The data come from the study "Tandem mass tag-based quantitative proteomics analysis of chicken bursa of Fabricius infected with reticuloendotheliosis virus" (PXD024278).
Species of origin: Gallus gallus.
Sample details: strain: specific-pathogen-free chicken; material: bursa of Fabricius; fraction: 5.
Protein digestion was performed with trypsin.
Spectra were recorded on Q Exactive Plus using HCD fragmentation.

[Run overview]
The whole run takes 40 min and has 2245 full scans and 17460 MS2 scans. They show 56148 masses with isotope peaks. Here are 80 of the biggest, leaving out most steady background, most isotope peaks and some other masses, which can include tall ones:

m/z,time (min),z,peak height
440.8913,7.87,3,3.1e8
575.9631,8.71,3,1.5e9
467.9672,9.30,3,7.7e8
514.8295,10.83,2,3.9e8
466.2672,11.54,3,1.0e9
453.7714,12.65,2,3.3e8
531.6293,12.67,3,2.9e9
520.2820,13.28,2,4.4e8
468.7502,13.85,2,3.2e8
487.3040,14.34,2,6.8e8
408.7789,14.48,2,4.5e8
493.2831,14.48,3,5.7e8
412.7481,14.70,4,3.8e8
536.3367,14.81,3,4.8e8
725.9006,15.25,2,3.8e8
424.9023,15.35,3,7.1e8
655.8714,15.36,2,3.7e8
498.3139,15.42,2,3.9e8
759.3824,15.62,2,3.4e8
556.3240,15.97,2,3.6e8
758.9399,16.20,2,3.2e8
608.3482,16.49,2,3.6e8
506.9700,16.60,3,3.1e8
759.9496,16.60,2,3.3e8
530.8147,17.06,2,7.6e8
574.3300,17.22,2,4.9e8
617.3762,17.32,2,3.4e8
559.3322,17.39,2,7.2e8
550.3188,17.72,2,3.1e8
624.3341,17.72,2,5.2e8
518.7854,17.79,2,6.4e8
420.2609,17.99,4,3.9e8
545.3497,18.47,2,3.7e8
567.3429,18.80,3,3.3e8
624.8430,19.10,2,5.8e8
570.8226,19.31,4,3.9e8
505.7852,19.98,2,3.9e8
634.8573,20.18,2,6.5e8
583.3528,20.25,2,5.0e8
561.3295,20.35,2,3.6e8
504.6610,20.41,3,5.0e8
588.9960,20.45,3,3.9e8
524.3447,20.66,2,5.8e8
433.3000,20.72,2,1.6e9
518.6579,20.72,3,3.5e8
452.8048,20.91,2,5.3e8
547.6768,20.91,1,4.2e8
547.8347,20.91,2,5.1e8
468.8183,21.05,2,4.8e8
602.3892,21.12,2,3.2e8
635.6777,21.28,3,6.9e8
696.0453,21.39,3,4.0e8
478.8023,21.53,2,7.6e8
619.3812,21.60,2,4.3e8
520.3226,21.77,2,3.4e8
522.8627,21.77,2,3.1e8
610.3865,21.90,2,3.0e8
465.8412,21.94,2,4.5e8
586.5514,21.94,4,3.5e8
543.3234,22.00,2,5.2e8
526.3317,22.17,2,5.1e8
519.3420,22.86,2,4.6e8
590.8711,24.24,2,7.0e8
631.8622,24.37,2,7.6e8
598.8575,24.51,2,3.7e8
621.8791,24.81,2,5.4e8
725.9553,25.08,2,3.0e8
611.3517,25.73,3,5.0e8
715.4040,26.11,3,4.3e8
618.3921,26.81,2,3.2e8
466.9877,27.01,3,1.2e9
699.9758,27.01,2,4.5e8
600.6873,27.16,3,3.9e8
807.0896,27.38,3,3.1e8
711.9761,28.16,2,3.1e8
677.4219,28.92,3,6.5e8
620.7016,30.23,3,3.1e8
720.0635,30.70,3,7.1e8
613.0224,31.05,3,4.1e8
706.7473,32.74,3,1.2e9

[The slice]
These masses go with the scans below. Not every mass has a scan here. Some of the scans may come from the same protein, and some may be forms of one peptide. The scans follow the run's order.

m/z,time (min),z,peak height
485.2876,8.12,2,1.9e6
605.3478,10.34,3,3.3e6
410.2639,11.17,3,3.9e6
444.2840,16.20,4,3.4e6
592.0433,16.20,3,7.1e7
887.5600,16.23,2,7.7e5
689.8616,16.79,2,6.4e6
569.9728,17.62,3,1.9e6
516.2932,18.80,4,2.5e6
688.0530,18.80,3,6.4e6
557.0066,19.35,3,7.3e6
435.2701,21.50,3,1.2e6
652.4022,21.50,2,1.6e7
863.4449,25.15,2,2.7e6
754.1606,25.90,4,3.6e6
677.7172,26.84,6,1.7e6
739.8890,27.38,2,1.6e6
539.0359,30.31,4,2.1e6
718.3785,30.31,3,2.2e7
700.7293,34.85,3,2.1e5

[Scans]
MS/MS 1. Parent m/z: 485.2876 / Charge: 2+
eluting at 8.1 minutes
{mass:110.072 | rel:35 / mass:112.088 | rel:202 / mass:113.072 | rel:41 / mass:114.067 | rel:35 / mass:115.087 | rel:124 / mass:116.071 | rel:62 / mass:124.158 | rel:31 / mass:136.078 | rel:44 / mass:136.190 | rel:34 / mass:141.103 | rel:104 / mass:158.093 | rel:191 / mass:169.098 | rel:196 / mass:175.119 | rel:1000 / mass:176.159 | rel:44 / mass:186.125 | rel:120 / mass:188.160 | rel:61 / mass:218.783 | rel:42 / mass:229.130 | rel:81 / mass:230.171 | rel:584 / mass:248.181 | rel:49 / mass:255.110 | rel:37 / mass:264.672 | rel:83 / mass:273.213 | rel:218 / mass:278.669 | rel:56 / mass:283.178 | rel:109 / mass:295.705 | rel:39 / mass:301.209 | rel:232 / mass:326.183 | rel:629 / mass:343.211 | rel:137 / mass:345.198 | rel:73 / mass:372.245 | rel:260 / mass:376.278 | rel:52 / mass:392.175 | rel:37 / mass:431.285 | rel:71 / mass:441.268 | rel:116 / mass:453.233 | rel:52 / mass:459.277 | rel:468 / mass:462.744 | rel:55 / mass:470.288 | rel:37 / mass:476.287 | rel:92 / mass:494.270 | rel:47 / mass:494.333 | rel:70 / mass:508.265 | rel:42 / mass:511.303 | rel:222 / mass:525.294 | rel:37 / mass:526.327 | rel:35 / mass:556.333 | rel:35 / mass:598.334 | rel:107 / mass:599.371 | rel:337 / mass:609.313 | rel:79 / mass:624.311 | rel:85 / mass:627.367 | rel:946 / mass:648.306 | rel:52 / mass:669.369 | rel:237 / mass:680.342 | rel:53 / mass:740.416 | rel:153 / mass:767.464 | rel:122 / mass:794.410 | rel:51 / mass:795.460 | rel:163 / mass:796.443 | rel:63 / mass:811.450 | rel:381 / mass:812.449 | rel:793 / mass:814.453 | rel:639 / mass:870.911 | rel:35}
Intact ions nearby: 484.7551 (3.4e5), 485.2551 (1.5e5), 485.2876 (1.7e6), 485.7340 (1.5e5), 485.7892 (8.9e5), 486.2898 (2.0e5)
Fragment annotation: 175.119 [y1 +R], 343.211 [y3 +PA], 511.303 [y5 +PA], 598.334 [y6 +S], 669.369 [y7 +A], 301.209 [b1 +(+229.16)-A], 372.245 [b2 +A], 459.277 [b3 +S], 556.333 [b4 +P], 627.367 [b5 +A], 795.460 [b7 +PA], 158.093 [y1-17], 229.130 [y2-17], 326.183 [y3-17], 494.270 [y5-17], 441.268 [b3-18], 273.213 [a1], 431.285 [a3], 599.371 [a5], 767.464 [a7], 476.287 [precursor-18^2], 141.103 [internal-PA-28], 169.098 [internal-PA], 112.088 [R-17 immonium], 230.171 [cleaved tag]
Rank 1: (+229.16)-AASPAPAR - 0.99

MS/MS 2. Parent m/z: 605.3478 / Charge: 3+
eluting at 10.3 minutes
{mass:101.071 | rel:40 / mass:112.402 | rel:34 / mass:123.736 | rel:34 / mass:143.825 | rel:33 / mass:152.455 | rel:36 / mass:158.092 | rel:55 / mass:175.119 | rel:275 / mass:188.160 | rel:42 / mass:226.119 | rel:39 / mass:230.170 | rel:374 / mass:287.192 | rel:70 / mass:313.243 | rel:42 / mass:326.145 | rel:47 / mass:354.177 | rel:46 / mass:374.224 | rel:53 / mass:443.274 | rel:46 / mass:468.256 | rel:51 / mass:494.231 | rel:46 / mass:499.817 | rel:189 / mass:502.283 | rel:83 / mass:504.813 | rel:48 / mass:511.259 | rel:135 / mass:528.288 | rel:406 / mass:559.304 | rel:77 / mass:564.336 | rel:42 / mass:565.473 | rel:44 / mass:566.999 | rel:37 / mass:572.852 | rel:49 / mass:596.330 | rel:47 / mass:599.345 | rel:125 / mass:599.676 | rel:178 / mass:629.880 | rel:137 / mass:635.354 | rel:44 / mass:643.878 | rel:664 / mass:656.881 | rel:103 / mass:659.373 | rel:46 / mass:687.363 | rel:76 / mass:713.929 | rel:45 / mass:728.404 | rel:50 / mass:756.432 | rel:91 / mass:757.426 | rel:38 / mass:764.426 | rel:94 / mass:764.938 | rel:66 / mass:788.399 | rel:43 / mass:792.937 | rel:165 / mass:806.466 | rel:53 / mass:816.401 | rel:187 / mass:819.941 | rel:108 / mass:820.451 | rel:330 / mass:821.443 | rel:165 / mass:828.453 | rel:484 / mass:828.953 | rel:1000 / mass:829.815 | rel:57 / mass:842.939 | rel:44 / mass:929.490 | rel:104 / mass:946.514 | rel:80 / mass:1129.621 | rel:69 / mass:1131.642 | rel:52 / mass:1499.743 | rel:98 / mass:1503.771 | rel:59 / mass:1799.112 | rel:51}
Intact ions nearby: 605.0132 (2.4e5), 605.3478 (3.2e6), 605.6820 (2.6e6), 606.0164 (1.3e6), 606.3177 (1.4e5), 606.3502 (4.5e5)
Fragment annotation: 175.119 [y1 +R], 528.288 [y5], 443.274 [y6^2 +K(+229.16)], 499.817 [y7^2 +L], 564.336 [y8^2 +E], 656.881 [y10^2 +GQ], 764.426 [y12^2 +SQ], 287.192 [b1 +(+229.16)-G], 374.224 [b2 +S], 502.283 [b3 +Q], 559.304 [b4 +G], 687.363 [b5 +Q], 816.401 [b6 +E], 929.490 [b7 +L], 643.878 [b8^2 +K(+229.16)], 756.432 [b11^2 +PAG], 158.092 [y1-17], 511.259 [y5-17], 599.345 [precursor-18^3], 599.676 [precursor-17^3], 226.119 [internal-PAG], 354.177 [internal-PAGQ], 101.071 [Q immonium], 230.170 [cleaved tag]
Rank 1: (+229.16)-GSQGQELK(+229.16)PAGQR - 0.99

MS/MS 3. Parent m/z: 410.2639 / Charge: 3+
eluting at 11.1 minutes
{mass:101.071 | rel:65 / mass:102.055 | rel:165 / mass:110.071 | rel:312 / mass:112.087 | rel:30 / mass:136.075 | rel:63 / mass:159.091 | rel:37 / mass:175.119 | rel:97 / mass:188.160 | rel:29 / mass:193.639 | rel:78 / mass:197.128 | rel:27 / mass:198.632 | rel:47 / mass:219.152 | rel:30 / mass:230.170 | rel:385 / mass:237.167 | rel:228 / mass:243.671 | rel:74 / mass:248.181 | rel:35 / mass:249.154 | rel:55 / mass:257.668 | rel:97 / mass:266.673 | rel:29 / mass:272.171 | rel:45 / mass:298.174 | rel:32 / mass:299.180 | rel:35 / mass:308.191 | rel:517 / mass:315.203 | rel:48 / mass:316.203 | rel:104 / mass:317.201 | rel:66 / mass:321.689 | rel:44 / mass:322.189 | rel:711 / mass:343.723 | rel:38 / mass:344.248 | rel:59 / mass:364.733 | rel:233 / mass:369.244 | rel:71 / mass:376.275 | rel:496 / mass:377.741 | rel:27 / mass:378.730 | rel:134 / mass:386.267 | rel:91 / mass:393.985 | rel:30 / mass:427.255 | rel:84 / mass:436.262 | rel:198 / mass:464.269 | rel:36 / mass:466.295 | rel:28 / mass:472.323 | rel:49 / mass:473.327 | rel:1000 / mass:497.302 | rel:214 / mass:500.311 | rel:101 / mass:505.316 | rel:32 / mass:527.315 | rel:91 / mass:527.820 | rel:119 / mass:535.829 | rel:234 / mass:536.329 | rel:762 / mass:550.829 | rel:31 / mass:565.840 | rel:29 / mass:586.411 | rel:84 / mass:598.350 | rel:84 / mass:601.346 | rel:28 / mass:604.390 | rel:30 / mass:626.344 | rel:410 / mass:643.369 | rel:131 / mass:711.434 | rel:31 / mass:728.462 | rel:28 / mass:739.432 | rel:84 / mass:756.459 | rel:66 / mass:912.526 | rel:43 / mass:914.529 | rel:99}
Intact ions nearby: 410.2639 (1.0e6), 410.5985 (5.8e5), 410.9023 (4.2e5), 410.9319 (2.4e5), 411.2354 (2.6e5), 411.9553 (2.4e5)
Fragment annotation: 376.275 [y1 +K(+229.16)], 473.327 [y2 +P], 237.167 [y2^2], 586.411 [y3 +L], 643.369 [b4], 322.189 [b4^2], 756.459 [b5 +L], 378.730 [b5^2], 427.255 [b6^2 +P], 626.344 [b4-17], 739.432 [b5-17], 728.462 [a5], 102.055 [E immonium], 112.087 [R-17 immonium], 230.170 [cleaved tag]
Rank 1: (+229.16)-AEGRLPK(+229.16) - 0.80; or something else - 0.20

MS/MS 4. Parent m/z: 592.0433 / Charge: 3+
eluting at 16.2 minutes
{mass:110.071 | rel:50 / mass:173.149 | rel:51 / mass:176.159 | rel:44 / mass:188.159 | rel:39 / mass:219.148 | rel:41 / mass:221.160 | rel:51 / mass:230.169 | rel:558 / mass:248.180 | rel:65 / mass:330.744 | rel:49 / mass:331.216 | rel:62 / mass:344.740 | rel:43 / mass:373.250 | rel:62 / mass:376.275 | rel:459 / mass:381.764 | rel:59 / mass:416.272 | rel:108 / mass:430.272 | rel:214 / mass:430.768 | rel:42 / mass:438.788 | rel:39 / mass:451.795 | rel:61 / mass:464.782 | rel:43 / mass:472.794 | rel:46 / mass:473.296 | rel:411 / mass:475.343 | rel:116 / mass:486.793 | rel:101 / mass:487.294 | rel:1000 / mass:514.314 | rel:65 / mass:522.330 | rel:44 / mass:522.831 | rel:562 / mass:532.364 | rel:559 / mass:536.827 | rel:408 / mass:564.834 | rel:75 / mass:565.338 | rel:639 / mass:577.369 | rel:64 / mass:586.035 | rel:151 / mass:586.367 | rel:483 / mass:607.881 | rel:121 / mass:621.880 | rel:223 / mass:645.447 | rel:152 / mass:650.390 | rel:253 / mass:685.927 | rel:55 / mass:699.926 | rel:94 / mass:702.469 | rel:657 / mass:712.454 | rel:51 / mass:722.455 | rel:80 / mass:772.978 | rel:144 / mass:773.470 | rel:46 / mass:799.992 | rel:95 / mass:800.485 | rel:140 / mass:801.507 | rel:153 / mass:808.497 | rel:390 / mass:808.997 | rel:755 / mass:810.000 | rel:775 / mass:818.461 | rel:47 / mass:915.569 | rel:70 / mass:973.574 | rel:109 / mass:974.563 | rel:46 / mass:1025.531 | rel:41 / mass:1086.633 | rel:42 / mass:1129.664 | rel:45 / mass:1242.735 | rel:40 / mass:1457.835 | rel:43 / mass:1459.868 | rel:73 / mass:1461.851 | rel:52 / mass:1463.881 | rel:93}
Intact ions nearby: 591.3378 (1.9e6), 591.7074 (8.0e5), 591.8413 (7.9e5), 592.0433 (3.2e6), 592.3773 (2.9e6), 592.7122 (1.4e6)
Fragment annotation: 376.275 [y1 +K(+229.16)], 475.343 [y2 +V], 532.364 [y3 +G], 645.447 [y4 +L], 702.469 [y5 +G], 722.455 [y10^2], 331.216 [b1 +(+229.16)-T], 344.740 [b2^2 +K(+229.16)], 373.250 [b3^2 +G], 430.272 [b4^2 +N], 973.574 [b5 +N], 487.294 [b5^2], 536.827 [b6^2 +V], 1129.664 [b7 +G], 565.338 [b7^2], 621.880 [b8^2 +L], 650.390 [b9^2 +G], 699.926 [b10^2 +V], 586.035 [precursor-18^3], 586.367 [precursor-17^3], 230.169 [cleaved tag]
Rank 1: (+229.16)-TK(+229.16)GNNVGLGVK(+229.16) - 0.99

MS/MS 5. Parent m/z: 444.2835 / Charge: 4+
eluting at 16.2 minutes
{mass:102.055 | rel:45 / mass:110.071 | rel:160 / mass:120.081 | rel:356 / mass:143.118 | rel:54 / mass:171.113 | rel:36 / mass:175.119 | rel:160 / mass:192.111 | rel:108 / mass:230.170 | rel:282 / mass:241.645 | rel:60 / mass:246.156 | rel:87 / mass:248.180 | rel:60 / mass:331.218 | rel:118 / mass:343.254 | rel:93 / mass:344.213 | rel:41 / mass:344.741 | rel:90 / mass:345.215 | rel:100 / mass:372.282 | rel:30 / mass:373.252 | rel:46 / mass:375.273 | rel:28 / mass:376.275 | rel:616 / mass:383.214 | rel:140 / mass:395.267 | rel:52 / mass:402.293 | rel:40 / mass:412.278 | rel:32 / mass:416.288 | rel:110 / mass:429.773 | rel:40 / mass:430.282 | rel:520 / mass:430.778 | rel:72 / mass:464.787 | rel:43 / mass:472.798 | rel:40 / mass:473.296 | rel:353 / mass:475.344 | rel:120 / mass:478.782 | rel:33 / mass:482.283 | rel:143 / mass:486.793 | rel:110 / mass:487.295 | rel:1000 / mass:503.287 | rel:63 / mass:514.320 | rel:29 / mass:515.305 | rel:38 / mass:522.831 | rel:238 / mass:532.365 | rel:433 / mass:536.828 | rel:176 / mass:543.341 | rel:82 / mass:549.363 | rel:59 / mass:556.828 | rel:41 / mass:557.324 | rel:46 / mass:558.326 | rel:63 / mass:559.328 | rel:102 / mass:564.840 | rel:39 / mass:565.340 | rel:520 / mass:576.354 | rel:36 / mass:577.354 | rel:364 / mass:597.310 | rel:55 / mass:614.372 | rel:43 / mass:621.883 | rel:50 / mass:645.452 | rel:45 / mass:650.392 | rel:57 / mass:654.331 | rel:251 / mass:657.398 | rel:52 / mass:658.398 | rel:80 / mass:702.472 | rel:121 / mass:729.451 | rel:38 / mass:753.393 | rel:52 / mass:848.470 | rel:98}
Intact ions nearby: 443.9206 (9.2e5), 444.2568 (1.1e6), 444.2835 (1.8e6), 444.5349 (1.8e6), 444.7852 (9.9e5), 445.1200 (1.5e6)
The same neutral mass as scan 4, in a different charge state and at about the same time. Recurring here: that scan's b7^2, b8^2, b9^2, y1, y2, y3, y4 and y5.
Fragment annotation: 376.275 [y1 +K(+229.16)], 475.344 [y2 +V], 532.365 [y3 +G], 645.452 [y4 +L], 702.472 [y5 +G], 331.218 [b1 +(+229.16)-T], 344.741 [b2^2 +K(+229.16)], 373.252 [b3^2 +G], 487.295 [b5^2 +NN], 536.828 [b6^2 +V], 565.340 [b7^2 +G], 621.883 [b8^2 +L], 650.392 [b9^2 +G], 478.782 [b5-17^2], 556.828 [b7-17^2], 143.118 [internal-GL-28], 171.113 [internal-GL], 230.170 [cleaved tag], 557.324 [b7-17^2+i]
Rank 1: (+229.16)-TK(+229.16)GNNVGLGVK(+229.16) - 0.99

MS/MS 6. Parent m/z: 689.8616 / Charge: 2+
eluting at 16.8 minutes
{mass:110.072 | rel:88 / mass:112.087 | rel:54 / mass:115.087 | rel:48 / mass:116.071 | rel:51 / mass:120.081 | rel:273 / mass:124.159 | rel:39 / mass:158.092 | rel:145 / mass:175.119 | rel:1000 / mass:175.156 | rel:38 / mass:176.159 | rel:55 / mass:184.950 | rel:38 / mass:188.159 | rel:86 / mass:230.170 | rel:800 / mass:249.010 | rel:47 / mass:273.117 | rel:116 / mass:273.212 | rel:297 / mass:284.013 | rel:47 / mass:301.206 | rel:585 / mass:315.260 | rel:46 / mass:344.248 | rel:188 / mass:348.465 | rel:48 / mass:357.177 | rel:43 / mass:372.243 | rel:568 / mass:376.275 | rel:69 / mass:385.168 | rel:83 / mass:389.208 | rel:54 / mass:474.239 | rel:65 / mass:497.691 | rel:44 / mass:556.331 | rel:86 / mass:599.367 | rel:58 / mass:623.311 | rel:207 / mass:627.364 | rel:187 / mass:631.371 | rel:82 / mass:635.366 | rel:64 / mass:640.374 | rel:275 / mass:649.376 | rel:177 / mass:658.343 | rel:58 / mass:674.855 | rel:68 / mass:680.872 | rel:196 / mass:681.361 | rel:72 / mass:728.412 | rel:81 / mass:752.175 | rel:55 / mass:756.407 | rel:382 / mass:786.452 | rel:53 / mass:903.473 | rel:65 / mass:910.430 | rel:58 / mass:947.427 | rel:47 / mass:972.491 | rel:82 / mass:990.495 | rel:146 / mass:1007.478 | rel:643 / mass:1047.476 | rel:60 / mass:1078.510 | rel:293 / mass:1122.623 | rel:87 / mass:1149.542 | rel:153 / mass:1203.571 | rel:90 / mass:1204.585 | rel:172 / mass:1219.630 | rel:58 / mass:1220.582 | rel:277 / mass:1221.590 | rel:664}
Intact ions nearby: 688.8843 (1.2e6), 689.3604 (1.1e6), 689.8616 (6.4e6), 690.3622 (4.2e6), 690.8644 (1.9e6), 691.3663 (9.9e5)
Fragment annotation: 175.119 [y1 +R], 389.208 [y3 +VD], 623.311 [y5 +FS], 910.430 [y8 +SAE], 1007.478 [y9 +P], 1078.510 [y10 +A], 301.206 [b1 +(+229.16)-A], 372.243 [b2 +A], 556.331 [b4 +PS], 627.364 [b5 +A], 756.407 [b6 +E], 903.473 [b7 +F], 990.495 [b8 +S], 1204.585 [b10 +VD], 158.092 [y1-17], 273.117 [y2-17], 972.491 [b8-18], 273.212 [a1], 344.248 [a2], 599.367 [a5], 728.412 [a6], 385.168 [internal-PSAE], 112.087 [R-17 immonium], 120.081 [F immonium], 230.170 [cleaved tag]
Rank 1: (+229.16)-AAPSAEFSVDR - 0.99

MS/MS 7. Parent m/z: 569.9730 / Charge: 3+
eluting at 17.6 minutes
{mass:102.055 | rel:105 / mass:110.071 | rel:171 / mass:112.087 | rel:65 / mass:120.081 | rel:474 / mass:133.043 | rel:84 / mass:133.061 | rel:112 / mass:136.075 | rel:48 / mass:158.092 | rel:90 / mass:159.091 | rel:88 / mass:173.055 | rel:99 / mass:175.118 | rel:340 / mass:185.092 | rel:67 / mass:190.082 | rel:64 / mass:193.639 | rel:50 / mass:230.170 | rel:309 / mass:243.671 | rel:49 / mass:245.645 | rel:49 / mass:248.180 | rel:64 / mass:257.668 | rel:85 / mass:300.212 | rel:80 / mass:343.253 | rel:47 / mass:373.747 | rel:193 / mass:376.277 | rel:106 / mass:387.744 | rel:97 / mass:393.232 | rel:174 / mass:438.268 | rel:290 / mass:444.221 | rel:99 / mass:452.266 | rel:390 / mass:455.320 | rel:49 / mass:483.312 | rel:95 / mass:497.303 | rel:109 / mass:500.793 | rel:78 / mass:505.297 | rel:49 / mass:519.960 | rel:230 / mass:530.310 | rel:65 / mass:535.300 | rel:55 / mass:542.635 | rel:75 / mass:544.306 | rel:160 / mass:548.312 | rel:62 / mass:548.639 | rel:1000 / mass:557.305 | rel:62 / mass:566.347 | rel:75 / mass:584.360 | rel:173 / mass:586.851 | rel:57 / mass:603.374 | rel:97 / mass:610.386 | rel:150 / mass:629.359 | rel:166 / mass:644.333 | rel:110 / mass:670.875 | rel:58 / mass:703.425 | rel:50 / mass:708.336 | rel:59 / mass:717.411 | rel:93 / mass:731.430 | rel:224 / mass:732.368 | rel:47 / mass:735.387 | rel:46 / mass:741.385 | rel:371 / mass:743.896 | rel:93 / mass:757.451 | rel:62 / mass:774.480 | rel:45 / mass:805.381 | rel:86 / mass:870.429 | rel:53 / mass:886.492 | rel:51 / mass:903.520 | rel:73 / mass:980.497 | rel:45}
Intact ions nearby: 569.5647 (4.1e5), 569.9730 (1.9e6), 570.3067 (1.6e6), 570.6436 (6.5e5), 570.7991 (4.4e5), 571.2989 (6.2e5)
Fragment annotation: 175.118 [y1 +R], 708.336 [y6], 805.381 [y7 +P], 193.639 [b1^2 +(+229.16)-R], 257.668 [b2^2 +Q], 774.480 [b4 +IF], 387.744 [b4^2], 903.520 [b5 +E], 452.266 [b5^2], 500.793 [b6^2 +P], 544.306 [b7^2 +S], 629.359 [b9^2 +LG], 158.092 [y1-17], 444.221 [y4-64], 557.305 [y5-64], 644.333 [y6-64], 741.385 [y7-64], 870.429 [y8-64], 497.303 [b2-17], 610.386 [b3-17], 757.451 [b4-17], 886.492 [b5-17], 535.300 [b7-18^2], 548.639 [precursor-64^3], 102.055 [E immonium], 112.087 [R-17 immonium], 120.081 [F immonium], 230.170 [cleaved tag]
Rank 1: (+229.16)-RQIFEPSLGM(+15.99)ER - 0.99

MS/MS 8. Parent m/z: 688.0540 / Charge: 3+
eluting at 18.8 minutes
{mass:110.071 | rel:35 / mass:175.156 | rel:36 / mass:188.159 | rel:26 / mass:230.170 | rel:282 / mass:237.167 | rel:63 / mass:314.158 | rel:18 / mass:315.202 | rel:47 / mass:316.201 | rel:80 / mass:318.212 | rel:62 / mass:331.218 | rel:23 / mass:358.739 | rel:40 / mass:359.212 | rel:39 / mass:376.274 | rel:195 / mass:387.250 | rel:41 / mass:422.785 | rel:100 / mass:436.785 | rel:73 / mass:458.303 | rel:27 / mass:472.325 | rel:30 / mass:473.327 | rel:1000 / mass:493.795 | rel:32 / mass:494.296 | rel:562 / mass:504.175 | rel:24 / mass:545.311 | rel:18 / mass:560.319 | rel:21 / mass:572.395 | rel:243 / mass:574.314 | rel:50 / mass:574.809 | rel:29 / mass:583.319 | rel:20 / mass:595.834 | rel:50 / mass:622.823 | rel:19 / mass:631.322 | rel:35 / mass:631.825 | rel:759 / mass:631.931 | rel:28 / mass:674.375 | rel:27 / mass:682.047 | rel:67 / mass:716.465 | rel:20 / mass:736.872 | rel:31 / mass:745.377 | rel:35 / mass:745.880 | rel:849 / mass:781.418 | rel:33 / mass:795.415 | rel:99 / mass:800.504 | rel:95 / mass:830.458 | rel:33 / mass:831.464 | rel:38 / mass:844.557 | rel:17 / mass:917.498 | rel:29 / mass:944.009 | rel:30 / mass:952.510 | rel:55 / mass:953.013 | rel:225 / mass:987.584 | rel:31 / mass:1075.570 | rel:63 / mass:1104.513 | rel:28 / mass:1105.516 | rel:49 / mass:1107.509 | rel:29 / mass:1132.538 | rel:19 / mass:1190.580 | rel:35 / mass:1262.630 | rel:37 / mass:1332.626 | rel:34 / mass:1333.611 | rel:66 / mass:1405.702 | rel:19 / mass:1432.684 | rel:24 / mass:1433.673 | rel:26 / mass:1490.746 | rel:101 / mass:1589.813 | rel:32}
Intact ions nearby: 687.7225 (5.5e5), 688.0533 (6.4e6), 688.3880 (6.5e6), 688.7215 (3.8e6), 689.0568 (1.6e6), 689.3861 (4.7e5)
Fragment annotation: 376.274 [y1 +K(+229.16)], 473.327 [y2 +P], 237.167 [y2^2], 572.395 [y3 +V], 800.504 [y5 +ID], 1075.570 [y7 +C(+57.02)D], 1190.580 [y8 +D], 359.212 [b1 +(+229.16)-E], 716.465 [b2 +K(+229.16)], 358.739 [b2^2], 387.250 [b3^2 +G], 436.785 [b4^2 +V], 987.584 [b5 +D], 494.296 [b5^2], 574.314 [b6^2 +C(+57.02)], 1262.630 [b7 +D], 631.825 [b7^2], 1490.746 [b9 +ID], 745.880 [b9^2], 1589.813 [b10 +V], 795.415 [b10^2], 622.823 [b7-18^2], 736.872 [b9-18^2], 331.218 [a1], 682.047 [precursor-18^3], 504.175 [internal-DC(+57.02)DI], 230.170 [cleaved tag]
Rank 1: (+229.16)-EK(+229.16)GVDC(+57.02)DIDVPK(+229.16) - 0.99

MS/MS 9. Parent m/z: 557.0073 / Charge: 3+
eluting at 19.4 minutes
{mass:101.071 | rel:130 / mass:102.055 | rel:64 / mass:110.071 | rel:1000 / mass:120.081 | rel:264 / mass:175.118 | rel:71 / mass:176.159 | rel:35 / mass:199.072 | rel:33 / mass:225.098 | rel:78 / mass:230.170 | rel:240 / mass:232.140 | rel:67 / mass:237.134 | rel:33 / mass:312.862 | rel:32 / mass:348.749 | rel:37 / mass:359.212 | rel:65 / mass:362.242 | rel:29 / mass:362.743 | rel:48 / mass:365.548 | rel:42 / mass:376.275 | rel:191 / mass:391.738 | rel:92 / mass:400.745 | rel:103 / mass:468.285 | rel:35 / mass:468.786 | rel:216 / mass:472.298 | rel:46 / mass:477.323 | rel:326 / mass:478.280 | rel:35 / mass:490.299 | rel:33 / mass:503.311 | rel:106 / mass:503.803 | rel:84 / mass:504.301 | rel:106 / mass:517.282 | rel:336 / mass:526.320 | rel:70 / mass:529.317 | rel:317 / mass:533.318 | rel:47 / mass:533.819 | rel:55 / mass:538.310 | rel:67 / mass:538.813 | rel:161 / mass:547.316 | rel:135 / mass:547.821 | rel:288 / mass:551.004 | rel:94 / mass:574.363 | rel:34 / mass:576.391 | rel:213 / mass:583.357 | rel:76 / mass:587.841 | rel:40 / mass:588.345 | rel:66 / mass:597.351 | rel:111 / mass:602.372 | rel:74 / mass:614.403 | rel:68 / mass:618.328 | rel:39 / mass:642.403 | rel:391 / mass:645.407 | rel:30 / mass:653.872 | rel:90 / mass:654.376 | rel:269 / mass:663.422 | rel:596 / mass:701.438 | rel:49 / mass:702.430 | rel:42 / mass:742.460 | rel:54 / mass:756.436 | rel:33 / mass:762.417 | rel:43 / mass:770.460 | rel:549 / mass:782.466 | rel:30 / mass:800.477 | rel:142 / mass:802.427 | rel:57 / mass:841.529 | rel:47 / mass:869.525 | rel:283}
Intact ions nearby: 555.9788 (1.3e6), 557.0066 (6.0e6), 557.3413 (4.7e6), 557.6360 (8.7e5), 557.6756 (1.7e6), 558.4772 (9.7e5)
Fragment annotation: 376.275 [y1 +K(+229.16)], 477.323 [y2 +T], 576.391 [y3 +V], 663.422 [y4 +S], 800.477 [y5 +H], 400.745 [y5^2], 359.212 [b1 +(+229.16)-E], 472.298 [b2 +L], 529.317 [b3 +G], 642.403 [b4 +I], 770.460 [b5 +Q], 869.525 [b6 +V], 503.803 [b7^2 +H], 547.316 [b8^2 +S], 645.407 [y4-18], 782.466 [y5-18], 391.738 [y5-18^2], 538.310 [b8-18^2], 587.841 [b9-18^2], 614.403 [a4], 742.460 [a5], 841.529 [a6], 551.004 [precursor-18^3], 225.098 [internal-HS], 237.134 [internal-VH], 478.280 [internal-IQVH], 101.071 [Q immonium], 102.055 [E immonium], 110.071 [H immonium], 230.170 [cleaved tag], 504.301 [b7^2+i]
Rank 1: (+229.16)-ELGIQVHSVTK(+229.16) - 0.99

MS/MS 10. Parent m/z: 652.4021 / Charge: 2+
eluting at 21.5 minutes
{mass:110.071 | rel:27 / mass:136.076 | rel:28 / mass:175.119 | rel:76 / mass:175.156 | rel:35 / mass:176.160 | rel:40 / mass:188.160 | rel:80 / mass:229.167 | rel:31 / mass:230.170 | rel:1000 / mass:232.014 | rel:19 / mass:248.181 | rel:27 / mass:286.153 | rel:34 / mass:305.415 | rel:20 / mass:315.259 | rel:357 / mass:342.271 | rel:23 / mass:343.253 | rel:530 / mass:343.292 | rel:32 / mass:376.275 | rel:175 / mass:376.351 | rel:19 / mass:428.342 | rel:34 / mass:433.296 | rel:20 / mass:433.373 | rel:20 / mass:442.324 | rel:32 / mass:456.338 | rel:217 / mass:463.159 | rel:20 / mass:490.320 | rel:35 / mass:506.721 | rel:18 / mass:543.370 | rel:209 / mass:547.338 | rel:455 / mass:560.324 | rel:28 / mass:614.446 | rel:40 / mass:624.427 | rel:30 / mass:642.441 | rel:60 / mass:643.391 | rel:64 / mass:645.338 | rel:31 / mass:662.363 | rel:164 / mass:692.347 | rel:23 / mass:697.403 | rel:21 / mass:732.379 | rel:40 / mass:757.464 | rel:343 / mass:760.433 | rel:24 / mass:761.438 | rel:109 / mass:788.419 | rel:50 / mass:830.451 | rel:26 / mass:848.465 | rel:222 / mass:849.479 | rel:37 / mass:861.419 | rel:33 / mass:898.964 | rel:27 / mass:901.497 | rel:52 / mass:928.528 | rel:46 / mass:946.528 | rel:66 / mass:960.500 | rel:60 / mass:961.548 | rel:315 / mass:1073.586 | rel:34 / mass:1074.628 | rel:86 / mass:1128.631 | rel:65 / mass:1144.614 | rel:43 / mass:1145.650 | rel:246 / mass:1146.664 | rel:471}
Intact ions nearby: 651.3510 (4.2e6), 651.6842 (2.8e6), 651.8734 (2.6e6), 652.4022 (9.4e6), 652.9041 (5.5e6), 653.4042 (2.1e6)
Fragment annotation: 376.275 [y1 +K(+229.16)], 490.320 [y2 +N], 547.338 [y3 +G], 662.363 [y4 +D], 761.438 [y5 +V], 848.465 [y6 +S], 961.548 [y7 +L], 343.253 [b1 +(+229.16)-I], 456.338 [b2 +L], 543.370 [b3 +S], 642.441 [b4 +V], 757.464 [b5 +D], 928.528 [b7 +GN], 645.338 [y4-17], 830.451 [y6-18], 624.427 [b4-18], 315.259 [a1], 428.342 [a2], 614.446 [a4], 643.391 [precursor-18^2], 230.170 [cleaved tag]
Rank 1: (+229.16)-ILSVDGNK(+229.16) - 0.99

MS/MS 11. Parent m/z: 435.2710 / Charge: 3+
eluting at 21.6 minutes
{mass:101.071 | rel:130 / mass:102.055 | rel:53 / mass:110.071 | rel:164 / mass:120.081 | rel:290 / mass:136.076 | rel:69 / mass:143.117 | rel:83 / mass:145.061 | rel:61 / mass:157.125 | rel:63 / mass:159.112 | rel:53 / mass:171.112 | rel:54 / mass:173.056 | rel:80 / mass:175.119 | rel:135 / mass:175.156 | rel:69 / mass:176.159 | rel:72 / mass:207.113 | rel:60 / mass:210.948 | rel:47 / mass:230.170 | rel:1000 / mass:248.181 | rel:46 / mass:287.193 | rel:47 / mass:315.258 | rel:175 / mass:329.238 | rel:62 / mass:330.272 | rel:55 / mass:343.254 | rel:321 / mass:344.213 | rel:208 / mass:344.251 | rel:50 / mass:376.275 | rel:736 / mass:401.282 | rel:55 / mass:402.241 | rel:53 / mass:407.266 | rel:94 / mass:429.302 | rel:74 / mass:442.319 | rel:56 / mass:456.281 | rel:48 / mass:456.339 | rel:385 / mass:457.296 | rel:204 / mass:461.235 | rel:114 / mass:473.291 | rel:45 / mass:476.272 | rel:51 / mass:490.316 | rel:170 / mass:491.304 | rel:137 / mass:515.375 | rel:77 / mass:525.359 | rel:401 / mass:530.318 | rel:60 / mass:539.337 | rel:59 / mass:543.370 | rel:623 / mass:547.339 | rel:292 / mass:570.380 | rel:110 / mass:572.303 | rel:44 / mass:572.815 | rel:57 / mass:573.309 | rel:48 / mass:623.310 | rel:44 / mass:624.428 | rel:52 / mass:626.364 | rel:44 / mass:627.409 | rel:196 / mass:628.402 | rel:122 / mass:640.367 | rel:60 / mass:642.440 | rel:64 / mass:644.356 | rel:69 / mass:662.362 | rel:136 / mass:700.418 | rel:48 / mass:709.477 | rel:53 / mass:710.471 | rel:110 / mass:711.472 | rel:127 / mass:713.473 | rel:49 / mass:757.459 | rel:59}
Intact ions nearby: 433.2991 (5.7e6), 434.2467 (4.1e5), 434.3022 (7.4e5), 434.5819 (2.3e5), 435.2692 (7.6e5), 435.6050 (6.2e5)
Same neutral mass as scan 10, at another charge and at about the same time. Recurring here: that scan's b2, b3, b4, b5, y1, y2, y3 and y4.
Fragment annotation: 376.275 [y1 +K(+229.16)], 490.316 [y2 +N], 547.339 [y3 +G], 662.362 [y4 +D], 343.254 [b1 +(+229.16)-I], 456.339 [b2 +L], 543.370 [b3 +S], 642.440 [b4 +V], 757.459 [b5 +D], 473.291 [y2-17], 530.318 [y3-17], 644.356 [y4-18], 525.359 [b3-18], 624.428 [b4-18], 315.258 [a1], 515.375 [a3], 145.061 [internal-DG-28], 173.056 [internal-DG], 230.170 [cleaved tag]
Rank 1: (+229.16)-ILSVDGNK(+229.16) - 0.99

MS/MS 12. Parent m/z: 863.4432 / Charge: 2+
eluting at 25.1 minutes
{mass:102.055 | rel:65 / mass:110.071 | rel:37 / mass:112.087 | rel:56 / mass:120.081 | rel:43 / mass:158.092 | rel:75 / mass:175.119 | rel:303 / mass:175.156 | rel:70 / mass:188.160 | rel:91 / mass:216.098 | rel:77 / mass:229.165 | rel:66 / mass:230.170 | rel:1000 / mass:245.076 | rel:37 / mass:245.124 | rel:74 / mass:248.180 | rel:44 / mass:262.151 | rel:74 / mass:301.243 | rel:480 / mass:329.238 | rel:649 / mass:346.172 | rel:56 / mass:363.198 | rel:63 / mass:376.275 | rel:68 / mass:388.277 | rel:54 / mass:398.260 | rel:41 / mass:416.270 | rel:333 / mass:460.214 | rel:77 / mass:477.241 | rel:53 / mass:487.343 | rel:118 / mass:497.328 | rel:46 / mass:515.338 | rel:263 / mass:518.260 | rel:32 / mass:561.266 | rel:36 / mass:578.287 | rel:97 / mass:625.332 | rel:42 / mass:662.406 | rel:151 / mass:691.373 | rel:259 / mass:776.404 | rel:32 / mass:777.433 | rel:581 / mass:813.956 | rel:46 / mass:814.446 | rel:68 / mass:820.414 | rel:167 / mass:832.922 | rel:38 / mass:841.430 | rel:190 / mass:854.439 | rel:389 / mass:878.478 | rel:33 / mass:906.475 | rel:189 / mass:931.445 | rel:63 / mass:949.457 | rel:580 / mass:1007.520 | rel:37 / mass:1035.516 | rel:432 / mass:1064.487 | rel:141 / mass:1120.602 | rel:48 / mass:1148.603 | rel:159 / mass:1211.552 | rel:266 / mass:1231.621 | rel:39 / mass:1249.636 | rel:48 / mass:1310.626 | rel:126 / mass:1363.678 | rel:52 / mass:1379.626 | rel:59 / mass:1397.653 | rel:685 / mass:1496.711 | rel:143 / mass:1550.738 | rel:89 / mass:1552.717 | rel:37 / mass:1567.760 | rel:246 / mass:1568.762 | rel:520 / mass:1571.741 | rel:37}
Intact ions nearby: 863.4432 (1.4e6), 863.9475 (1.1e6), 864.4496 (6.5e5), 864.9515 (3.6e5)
Fragment annotation: 175.119 [y1 +R], 262.151 [y2 +S], 363.198 [y3 +T], 477.241 [y4 +N], 578.287 [y5 +T], 691.373 [y6 +L], 820.414 [y7 +E], 949.457 [y8 +E], 1064.487 [y9 +D], 1211.552 [y10 +F], 1310.626 [y11 +V], 1397.653 [y12 +S], 329.238 [b1 +(+229.16)-V], 416.270 [b2 +S], 515.338 [b3 +V], 662.406 [b4 +F], 777.433 [b5 +D], 906.475 [b6 +E], 1035.516 [b7 +E], 1148.603 [b8 +L], 158.092 [y1-17], 245.124 [y2-17], 346.172 [y3-17], 460.214 [y4-17], 561.266 [y5-17], 931.445 [y8-18], 398.260 [b2-18], 497.328 [b3-18], 301.243 [a1], 388.277 [a2], 487.343 [a3], 878.478 [a6], 1007.520 [a7], 1120.602 [a8], 854.439 [precursor-18^2], 216.098 [internal-TN], 245.076 [internal-DE], 102.055 [E immonium], 112.087 [R-17 immonium], 120.081 [F immonium], 230.170 [cleaved tag]
Rank 1: (+229.16)-VSVFDEELTNTSR - 0.99

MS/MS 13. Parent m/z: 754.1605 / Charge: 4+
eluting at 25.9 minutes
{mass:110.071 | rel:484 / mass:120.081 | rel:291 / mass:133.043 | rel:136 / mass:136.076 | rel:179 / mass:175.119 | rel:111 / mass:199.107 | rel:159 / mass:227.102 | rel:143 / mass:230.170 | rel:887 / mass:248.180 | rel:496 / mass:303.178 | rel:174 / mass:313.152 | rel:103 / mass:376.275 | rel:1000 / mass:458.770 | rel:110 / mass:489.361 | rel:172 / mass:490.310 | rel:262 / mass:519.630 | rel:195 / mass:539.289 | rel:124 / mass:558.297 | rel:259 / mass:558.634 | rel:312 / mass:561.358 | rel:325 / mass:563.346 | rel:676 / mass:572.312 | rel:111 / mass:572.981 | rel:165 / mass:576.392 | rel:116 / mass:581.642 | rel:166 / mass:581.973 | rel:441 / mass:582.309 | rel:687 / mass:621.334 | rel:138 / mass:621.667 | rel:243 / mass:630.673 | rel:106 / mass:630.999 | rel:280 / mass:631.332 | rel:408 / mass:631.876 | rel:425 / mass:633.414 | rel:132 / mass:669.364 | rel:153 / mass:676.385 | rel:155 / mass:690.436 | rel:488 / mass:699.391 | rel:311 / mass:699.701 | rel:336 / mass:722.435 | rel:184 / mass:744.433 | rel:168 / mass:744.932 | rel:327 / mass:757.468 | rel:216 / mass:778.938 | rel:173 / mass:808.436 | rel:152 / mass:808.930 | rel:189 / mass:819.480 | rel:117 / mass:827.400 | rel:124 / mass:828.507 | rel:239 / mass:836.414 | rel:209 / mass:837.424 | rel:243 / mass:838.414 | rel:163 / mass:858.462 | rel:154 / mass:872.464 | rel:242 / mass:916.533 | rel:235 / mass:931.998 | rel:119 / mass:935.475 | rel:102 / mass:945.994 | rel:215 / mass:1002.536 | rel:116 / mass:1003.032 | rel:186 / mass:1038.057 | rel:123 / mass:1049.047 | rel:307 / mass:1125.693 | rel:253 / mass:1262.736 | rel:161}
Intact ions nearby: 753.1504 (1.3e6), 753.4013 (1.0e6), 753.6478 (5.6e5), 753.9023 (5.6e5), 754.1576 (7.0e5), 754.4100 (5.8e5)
Fragment annotation: 376.275 [y1 +K(+229.16)], 489.361 [y2 +I], 576.392 [y3 +S], 633.414 [y4 +G], 690.436 [y5 +G], 819.480 [y6 +E], 916.533 [y7 +P], 458.770 [y7^2], 1125.693 [b8], 563.346 [b8^2], 1262.736 [b9 +H], 631.876 [b9^2], 744.433 [b11^2 +PQ], 1049.047 [b16^2], 699.701 [b16^3], 935.475 [y15-18^2], 778.938 [b12-18^2], 313.152 [internal-PQS], 110.071 [H immonium], 120.081 [F immonium], 136.076 [Y immonium], 230.170 [cleaved tag], 744.932 [b11^2+i]
Rank 1: (+229.16)-IRPLTSLDHPQSPFYDPEGGSIK(+229.16) isolated at M+1 - 0.90

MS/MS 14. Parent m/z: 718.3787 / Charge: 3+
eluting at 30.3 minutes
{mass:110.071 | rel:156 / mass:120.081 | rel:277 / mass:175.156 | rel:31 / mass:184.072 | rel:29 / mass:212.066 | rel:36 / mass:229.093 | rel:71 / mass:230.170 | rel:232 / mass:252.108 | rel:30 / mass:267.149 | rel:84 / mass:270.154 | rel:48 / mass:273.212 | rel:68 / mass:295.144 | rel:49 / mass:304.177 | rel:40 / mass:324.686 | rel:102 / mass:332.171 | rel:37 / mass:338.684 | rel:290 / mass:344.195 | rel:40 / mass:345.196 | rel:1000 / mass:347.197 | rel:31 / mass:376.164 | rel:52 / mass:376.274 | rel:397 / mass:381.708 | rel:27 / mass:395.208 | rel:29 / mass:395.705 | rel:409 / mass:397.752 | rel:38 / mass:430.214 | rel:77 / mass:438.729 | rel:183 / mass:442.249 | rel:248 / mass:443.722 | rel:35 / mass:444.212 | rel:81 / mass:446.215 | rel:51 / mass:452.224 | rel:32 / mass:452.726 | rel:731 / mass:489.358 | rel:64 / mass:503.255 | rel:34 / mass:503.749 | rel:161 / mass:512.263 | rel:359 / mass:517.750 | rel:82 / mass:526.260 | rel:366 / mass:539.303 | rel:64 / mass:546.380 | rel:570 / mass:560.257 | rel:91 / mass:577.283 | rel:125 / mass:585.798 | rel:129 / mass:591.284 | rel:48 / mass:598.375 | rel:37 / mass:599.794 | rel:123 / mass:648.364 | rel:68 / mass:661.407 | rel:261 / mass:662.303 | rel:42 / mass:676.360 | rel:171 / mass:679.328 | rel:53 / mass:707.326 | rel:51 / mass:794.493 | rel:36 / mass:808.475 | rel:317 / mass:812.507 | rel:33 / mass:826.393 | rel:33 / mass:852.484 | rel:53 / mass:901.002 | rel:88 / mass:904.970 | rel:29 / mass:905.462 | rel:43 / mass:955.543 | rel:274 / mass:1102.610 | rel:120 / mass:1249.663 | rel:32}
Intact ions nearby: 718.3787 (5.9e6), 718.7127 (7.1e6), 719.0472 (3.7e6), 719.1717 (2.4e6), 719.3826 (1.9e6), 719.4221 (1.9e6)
Fragment annotation: 376.274 [y1 +K(+229.16)], 489.358 [y2 +I], 546.380 [y3 +G], 661.407 [y4 +D], 808.475 [y5 +F], 955.543 [y6 +F], 1102.610 [y7 +F], 904.970 [y13^2], 345.196 [b1 +(+229.16)-D], 442.249 [b2 +P], 539.303 [b3 +P], 676.360 [b4 +H], 338.684 [b4^2], 395.705 [b5^2 +N], 452.726 [b6^2 +N], 526.260 [b7^2 +F], 599.794 [b8^2 +F], 443.722 [b6-18^2], 444.212 [b6-17^2], 517.750 [b7-17^2], 591.284 [b8-17^2], 648.364 [a4], 229.093 [internal-NN], 252.108 [internal-HN], 267.149 [internal-FF-28], 295.144 [internal-FF], 332.171 [internal-PPH], 376.164 [internal-NNF], 446.215 [internal-PPHN], 560.257 [internal-PPHNN], 707.326 [internal-PPHNNF], 110.071 [H immonium], 120.081 [F immonium], 230.170 [cleaved tag]
Rank 1: (+229.16)-DPPHNNFFFFDGIK(+229.16) - 0.99

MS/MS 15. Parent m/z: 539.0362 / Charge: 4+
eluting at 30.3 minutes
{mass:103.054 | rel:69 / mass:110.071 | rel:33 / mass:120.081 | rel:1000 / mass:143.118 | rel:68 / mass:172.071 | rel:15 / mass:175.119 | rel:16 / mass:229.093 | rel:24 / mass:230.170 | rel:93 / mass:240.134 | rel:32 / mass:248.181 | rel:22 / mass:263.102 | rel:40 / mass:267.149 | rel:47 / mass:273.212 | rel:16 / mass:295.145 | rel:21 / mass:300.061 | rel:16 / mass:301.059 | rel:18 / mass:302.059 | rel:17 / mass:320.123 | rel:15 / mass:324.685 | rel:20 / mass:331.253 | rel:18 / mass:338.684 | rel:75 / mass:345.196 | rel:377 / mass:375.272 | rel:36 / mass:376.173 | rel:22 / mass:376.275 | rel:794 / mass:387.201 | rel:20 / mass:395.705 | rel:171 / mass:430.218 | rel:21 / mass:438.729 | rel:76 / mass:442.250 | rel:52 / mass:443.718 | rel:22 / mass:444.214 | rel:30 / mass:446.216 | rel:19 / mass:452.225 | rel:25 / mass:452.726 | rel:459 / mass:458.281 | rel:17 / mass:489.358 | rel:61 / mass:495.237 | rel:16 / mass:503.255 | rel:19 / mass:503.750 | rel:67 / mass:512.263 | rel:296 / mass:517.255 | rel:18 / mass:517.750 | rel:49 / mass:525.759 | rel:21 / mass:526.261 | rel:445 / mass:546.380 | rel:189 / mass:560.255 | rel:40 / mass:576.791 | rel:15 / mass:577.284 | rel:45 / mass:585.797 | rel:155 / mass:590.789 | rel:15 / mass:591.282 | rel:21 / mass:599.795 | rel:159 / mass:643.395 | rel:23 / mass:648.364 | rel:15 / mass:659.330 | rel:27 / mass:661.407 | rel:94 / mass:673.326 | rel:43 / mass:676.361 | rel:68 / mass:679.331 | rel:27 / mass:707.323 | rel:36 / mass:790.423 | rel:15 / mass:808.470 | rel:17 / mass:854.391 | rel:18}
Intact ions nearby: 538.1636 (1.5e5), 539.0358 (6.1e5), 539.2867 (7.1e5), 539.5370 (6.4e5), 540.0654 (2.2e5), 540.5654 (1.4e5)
Same neutral mass as scan 14, at another charge and at about the same time. Recurring here: scan 14's b6^2, b7^2, b8^2, y1, y2, y3, y4 and y5.
Fragment annotation: 376.275 [y1 +K(+229.16)], 489.358 [y2 +I], 546.380 [y3 +G], 661.407 [y4 +D], 808.470 [y5 +F], 345.196 [b1 +(+229.16)-D], 442.250 [b2 +P], 676.361 [b4 +PH], 338.684 [b4^2], 395.705 [b5^2 +N], 452.726 [b6^2 +N], 526.261 [b7^2 +F], 599.795 [b8^2 +F], 673.326 [b9^2 +F], 643.395 [y4-18], 443.718 [b6-18^2], 444.214 [b6-17^2], 517.255 [b7-18^2], 517.750 [b7-17^2], 590.789 [b8-18^2], 591.282 [b8-17^2], 648.364 [a4], 229.093 [internal-NN], 263.102 [internal-FD], 267.149 [internal-FF-28], 295.145 [internal-FF], 320.123 [internal-FDG], 446.216 [internal-PPHN], 560.255 [internal-PPHNN], 707.323 [internal-PPHNNF], 110.071 [H immonium], 120.081 [F immonium], 230.170 [cleaved tag]
Rank 1: (+229.16)-DPPHNNFFFFDGIK(+229.16) - 0.99

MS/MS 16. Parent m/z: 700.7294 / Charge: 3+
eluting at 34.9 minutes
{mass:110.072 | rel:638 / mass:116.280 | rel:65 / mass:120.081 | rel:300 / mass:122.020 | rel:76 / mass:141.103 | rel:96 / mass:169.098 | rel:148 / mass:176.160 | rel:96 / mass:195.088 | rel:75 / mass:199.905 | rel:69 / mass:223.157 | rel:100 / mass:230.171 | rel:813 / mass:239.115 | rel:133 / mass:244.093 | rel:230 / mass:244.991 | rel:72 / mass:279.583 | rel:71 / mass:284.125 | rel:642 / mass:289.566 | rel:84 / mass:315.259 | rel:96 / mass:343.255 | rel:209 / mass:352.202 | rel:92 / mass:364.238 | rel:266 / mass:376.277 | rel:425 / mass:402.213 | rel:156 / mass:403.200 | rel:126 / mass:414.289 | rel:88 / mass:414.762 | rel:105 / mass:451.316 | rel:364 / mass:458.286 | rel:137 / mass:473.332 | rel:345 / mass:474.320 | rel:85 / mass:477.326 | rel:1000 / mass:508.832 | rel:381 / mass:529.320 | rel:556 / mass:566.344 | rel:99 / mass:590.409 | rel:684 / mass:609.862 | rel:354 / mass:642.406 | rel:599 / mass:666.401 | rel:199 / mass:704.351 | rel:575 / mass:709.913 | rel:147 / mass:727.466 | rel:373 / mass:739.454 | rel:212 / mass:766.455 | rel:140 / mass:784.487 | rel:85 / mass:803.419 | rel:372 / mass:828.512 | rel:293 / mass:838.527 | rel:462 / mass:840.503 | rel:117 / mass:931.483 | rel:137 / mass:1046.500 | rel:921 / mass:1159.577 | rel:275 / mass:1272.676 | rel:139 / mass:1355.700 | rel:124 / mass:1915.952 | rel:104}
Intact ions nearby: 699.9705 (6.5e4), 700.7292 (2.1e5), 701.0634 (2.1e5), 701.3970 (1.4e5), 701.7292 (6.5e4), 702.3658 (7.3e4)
Fragment annotation: 376.277 [y1 +K(+229.16)], 477.326 [y2 +T], 590.409 [y3 +I], 727.466 [y4 +H], 364.238 [y4^2], 828.512 [y5 +T], 414.762 [y5^2], 343.255 [b1 +(+229.16)-L], 458.286 [b2 +D], 704.351 [b4 +MD], 803.419 [b5 +V], 931.483 [b6 +Q], 1046.500 [b7 +D], 1159.577 [b8 +I], 1272.676 [b9 +L], 1355.700 [b10-18], 315.259 [a1], 239.115 [internal-TH], 244.093 [internal-QD], 352.202 [internal-LTH], 110.072 [H immonium], 230.171 [cleaved tag]
Rank 1: (+229.16)-LDMDVQDILTHITK(+229.16) - 0.99

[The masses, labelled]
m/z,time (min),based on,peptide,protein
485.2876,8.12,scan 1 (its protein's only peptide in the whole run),(+229.16)-AASPAPAR,FAAH2 (rests on one peptide)
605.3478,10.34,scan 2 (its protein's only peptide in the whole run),(+229.16)-GSQGQELK(+229.16)PAGQR,LIMD1 (rests on one peptide)
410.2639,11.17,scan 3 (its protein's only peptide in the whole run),(+229.16)-AEGRLPK(+229.16) (uncertain),"ZNF646, if the peptide is right (rests on one peptide)"
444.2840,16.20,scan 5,(+229.16)-TK(+229.16)GNNVGLGVK(+229.16),CNN1
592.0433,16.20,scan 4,(+229.16)-TK(+229.16)GNNVGLGVK(+229.16),CNN1
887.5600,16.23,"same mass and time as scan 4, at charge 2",(+229.16)-TK(+229.16)GNNVGLGVK(+229.16),CNN1
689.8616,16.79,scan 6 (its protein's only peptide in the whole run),(+229.16)-AAPSAEFSVDR,SPON1 (rests on one peptide)
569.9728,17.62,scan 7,(+229.16)-RQIFEPSLGM(+15.99)ER,CNN1
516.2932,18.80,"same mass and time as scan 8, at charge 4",(+229.16)-EK(+229.16)GVDC(+57.02)DIDVPK(+229.16),PTPN11
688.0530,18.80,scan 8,(+229.16)-EK(+229.16)GVDC(+57.02)DIDVPK(+229.16),PTPN11
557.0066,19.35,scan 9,(+229.16)-ELGIQVHSVTK(+229.16),DDX27
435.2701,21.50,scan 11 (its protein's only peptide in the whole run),(+229.16)-ILSVDGNK(+229.16),SUPT5H (rests on one peptide)
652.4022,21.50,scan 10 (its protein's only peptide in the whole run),(+229.16)-ILSVDGNK(+229.16),SUPT5H (rests on one peptide)
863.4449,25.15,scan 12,(+229.16)-VSVFDEELTNTSR,DDX27
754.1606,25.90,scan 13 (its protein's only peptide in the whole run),(+229.16)-IRPLTSLDHPQSPFYDPEGGSIK(+229.16) isolated at M+1,SPON1 (rests on one peptide)
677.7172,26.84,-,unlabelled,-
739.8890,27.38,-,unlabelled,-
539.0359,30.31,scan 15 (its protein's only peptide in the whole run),(+229.16)-DPPHNNFFFFDGIK(+229.16),CCDC9 (rests on one peptide)
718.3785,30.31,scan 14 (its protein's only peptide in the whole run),(+229.16)-DPPHNNFFFFDGIK(+229.16),CCDC9 (rests on one peptide)
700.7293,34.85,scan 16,(+229.16)-LDMDVQDILTHITK(+229.16),INPPL1B

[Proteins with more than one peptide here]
- Scans 4, 5 and 7: 2 peptides of Calponin-1 (CNN1, P26932). These scans cover residues 133-143 and 226-237 of its 292 residues.
- Scans 6 and 13: 2 peptides of Spondin-1 (SPON1, Q9W770). These scans cover residues 294-304 and 371-393 of its 802 residues.
- Scans 9 and 12: 2 peptides of Probable ATP-dependent RNA helicase DDX27 (DDX27, A0A8V0YNF9). These scans cover residues 288-298 and 734-746 of its 784 residues.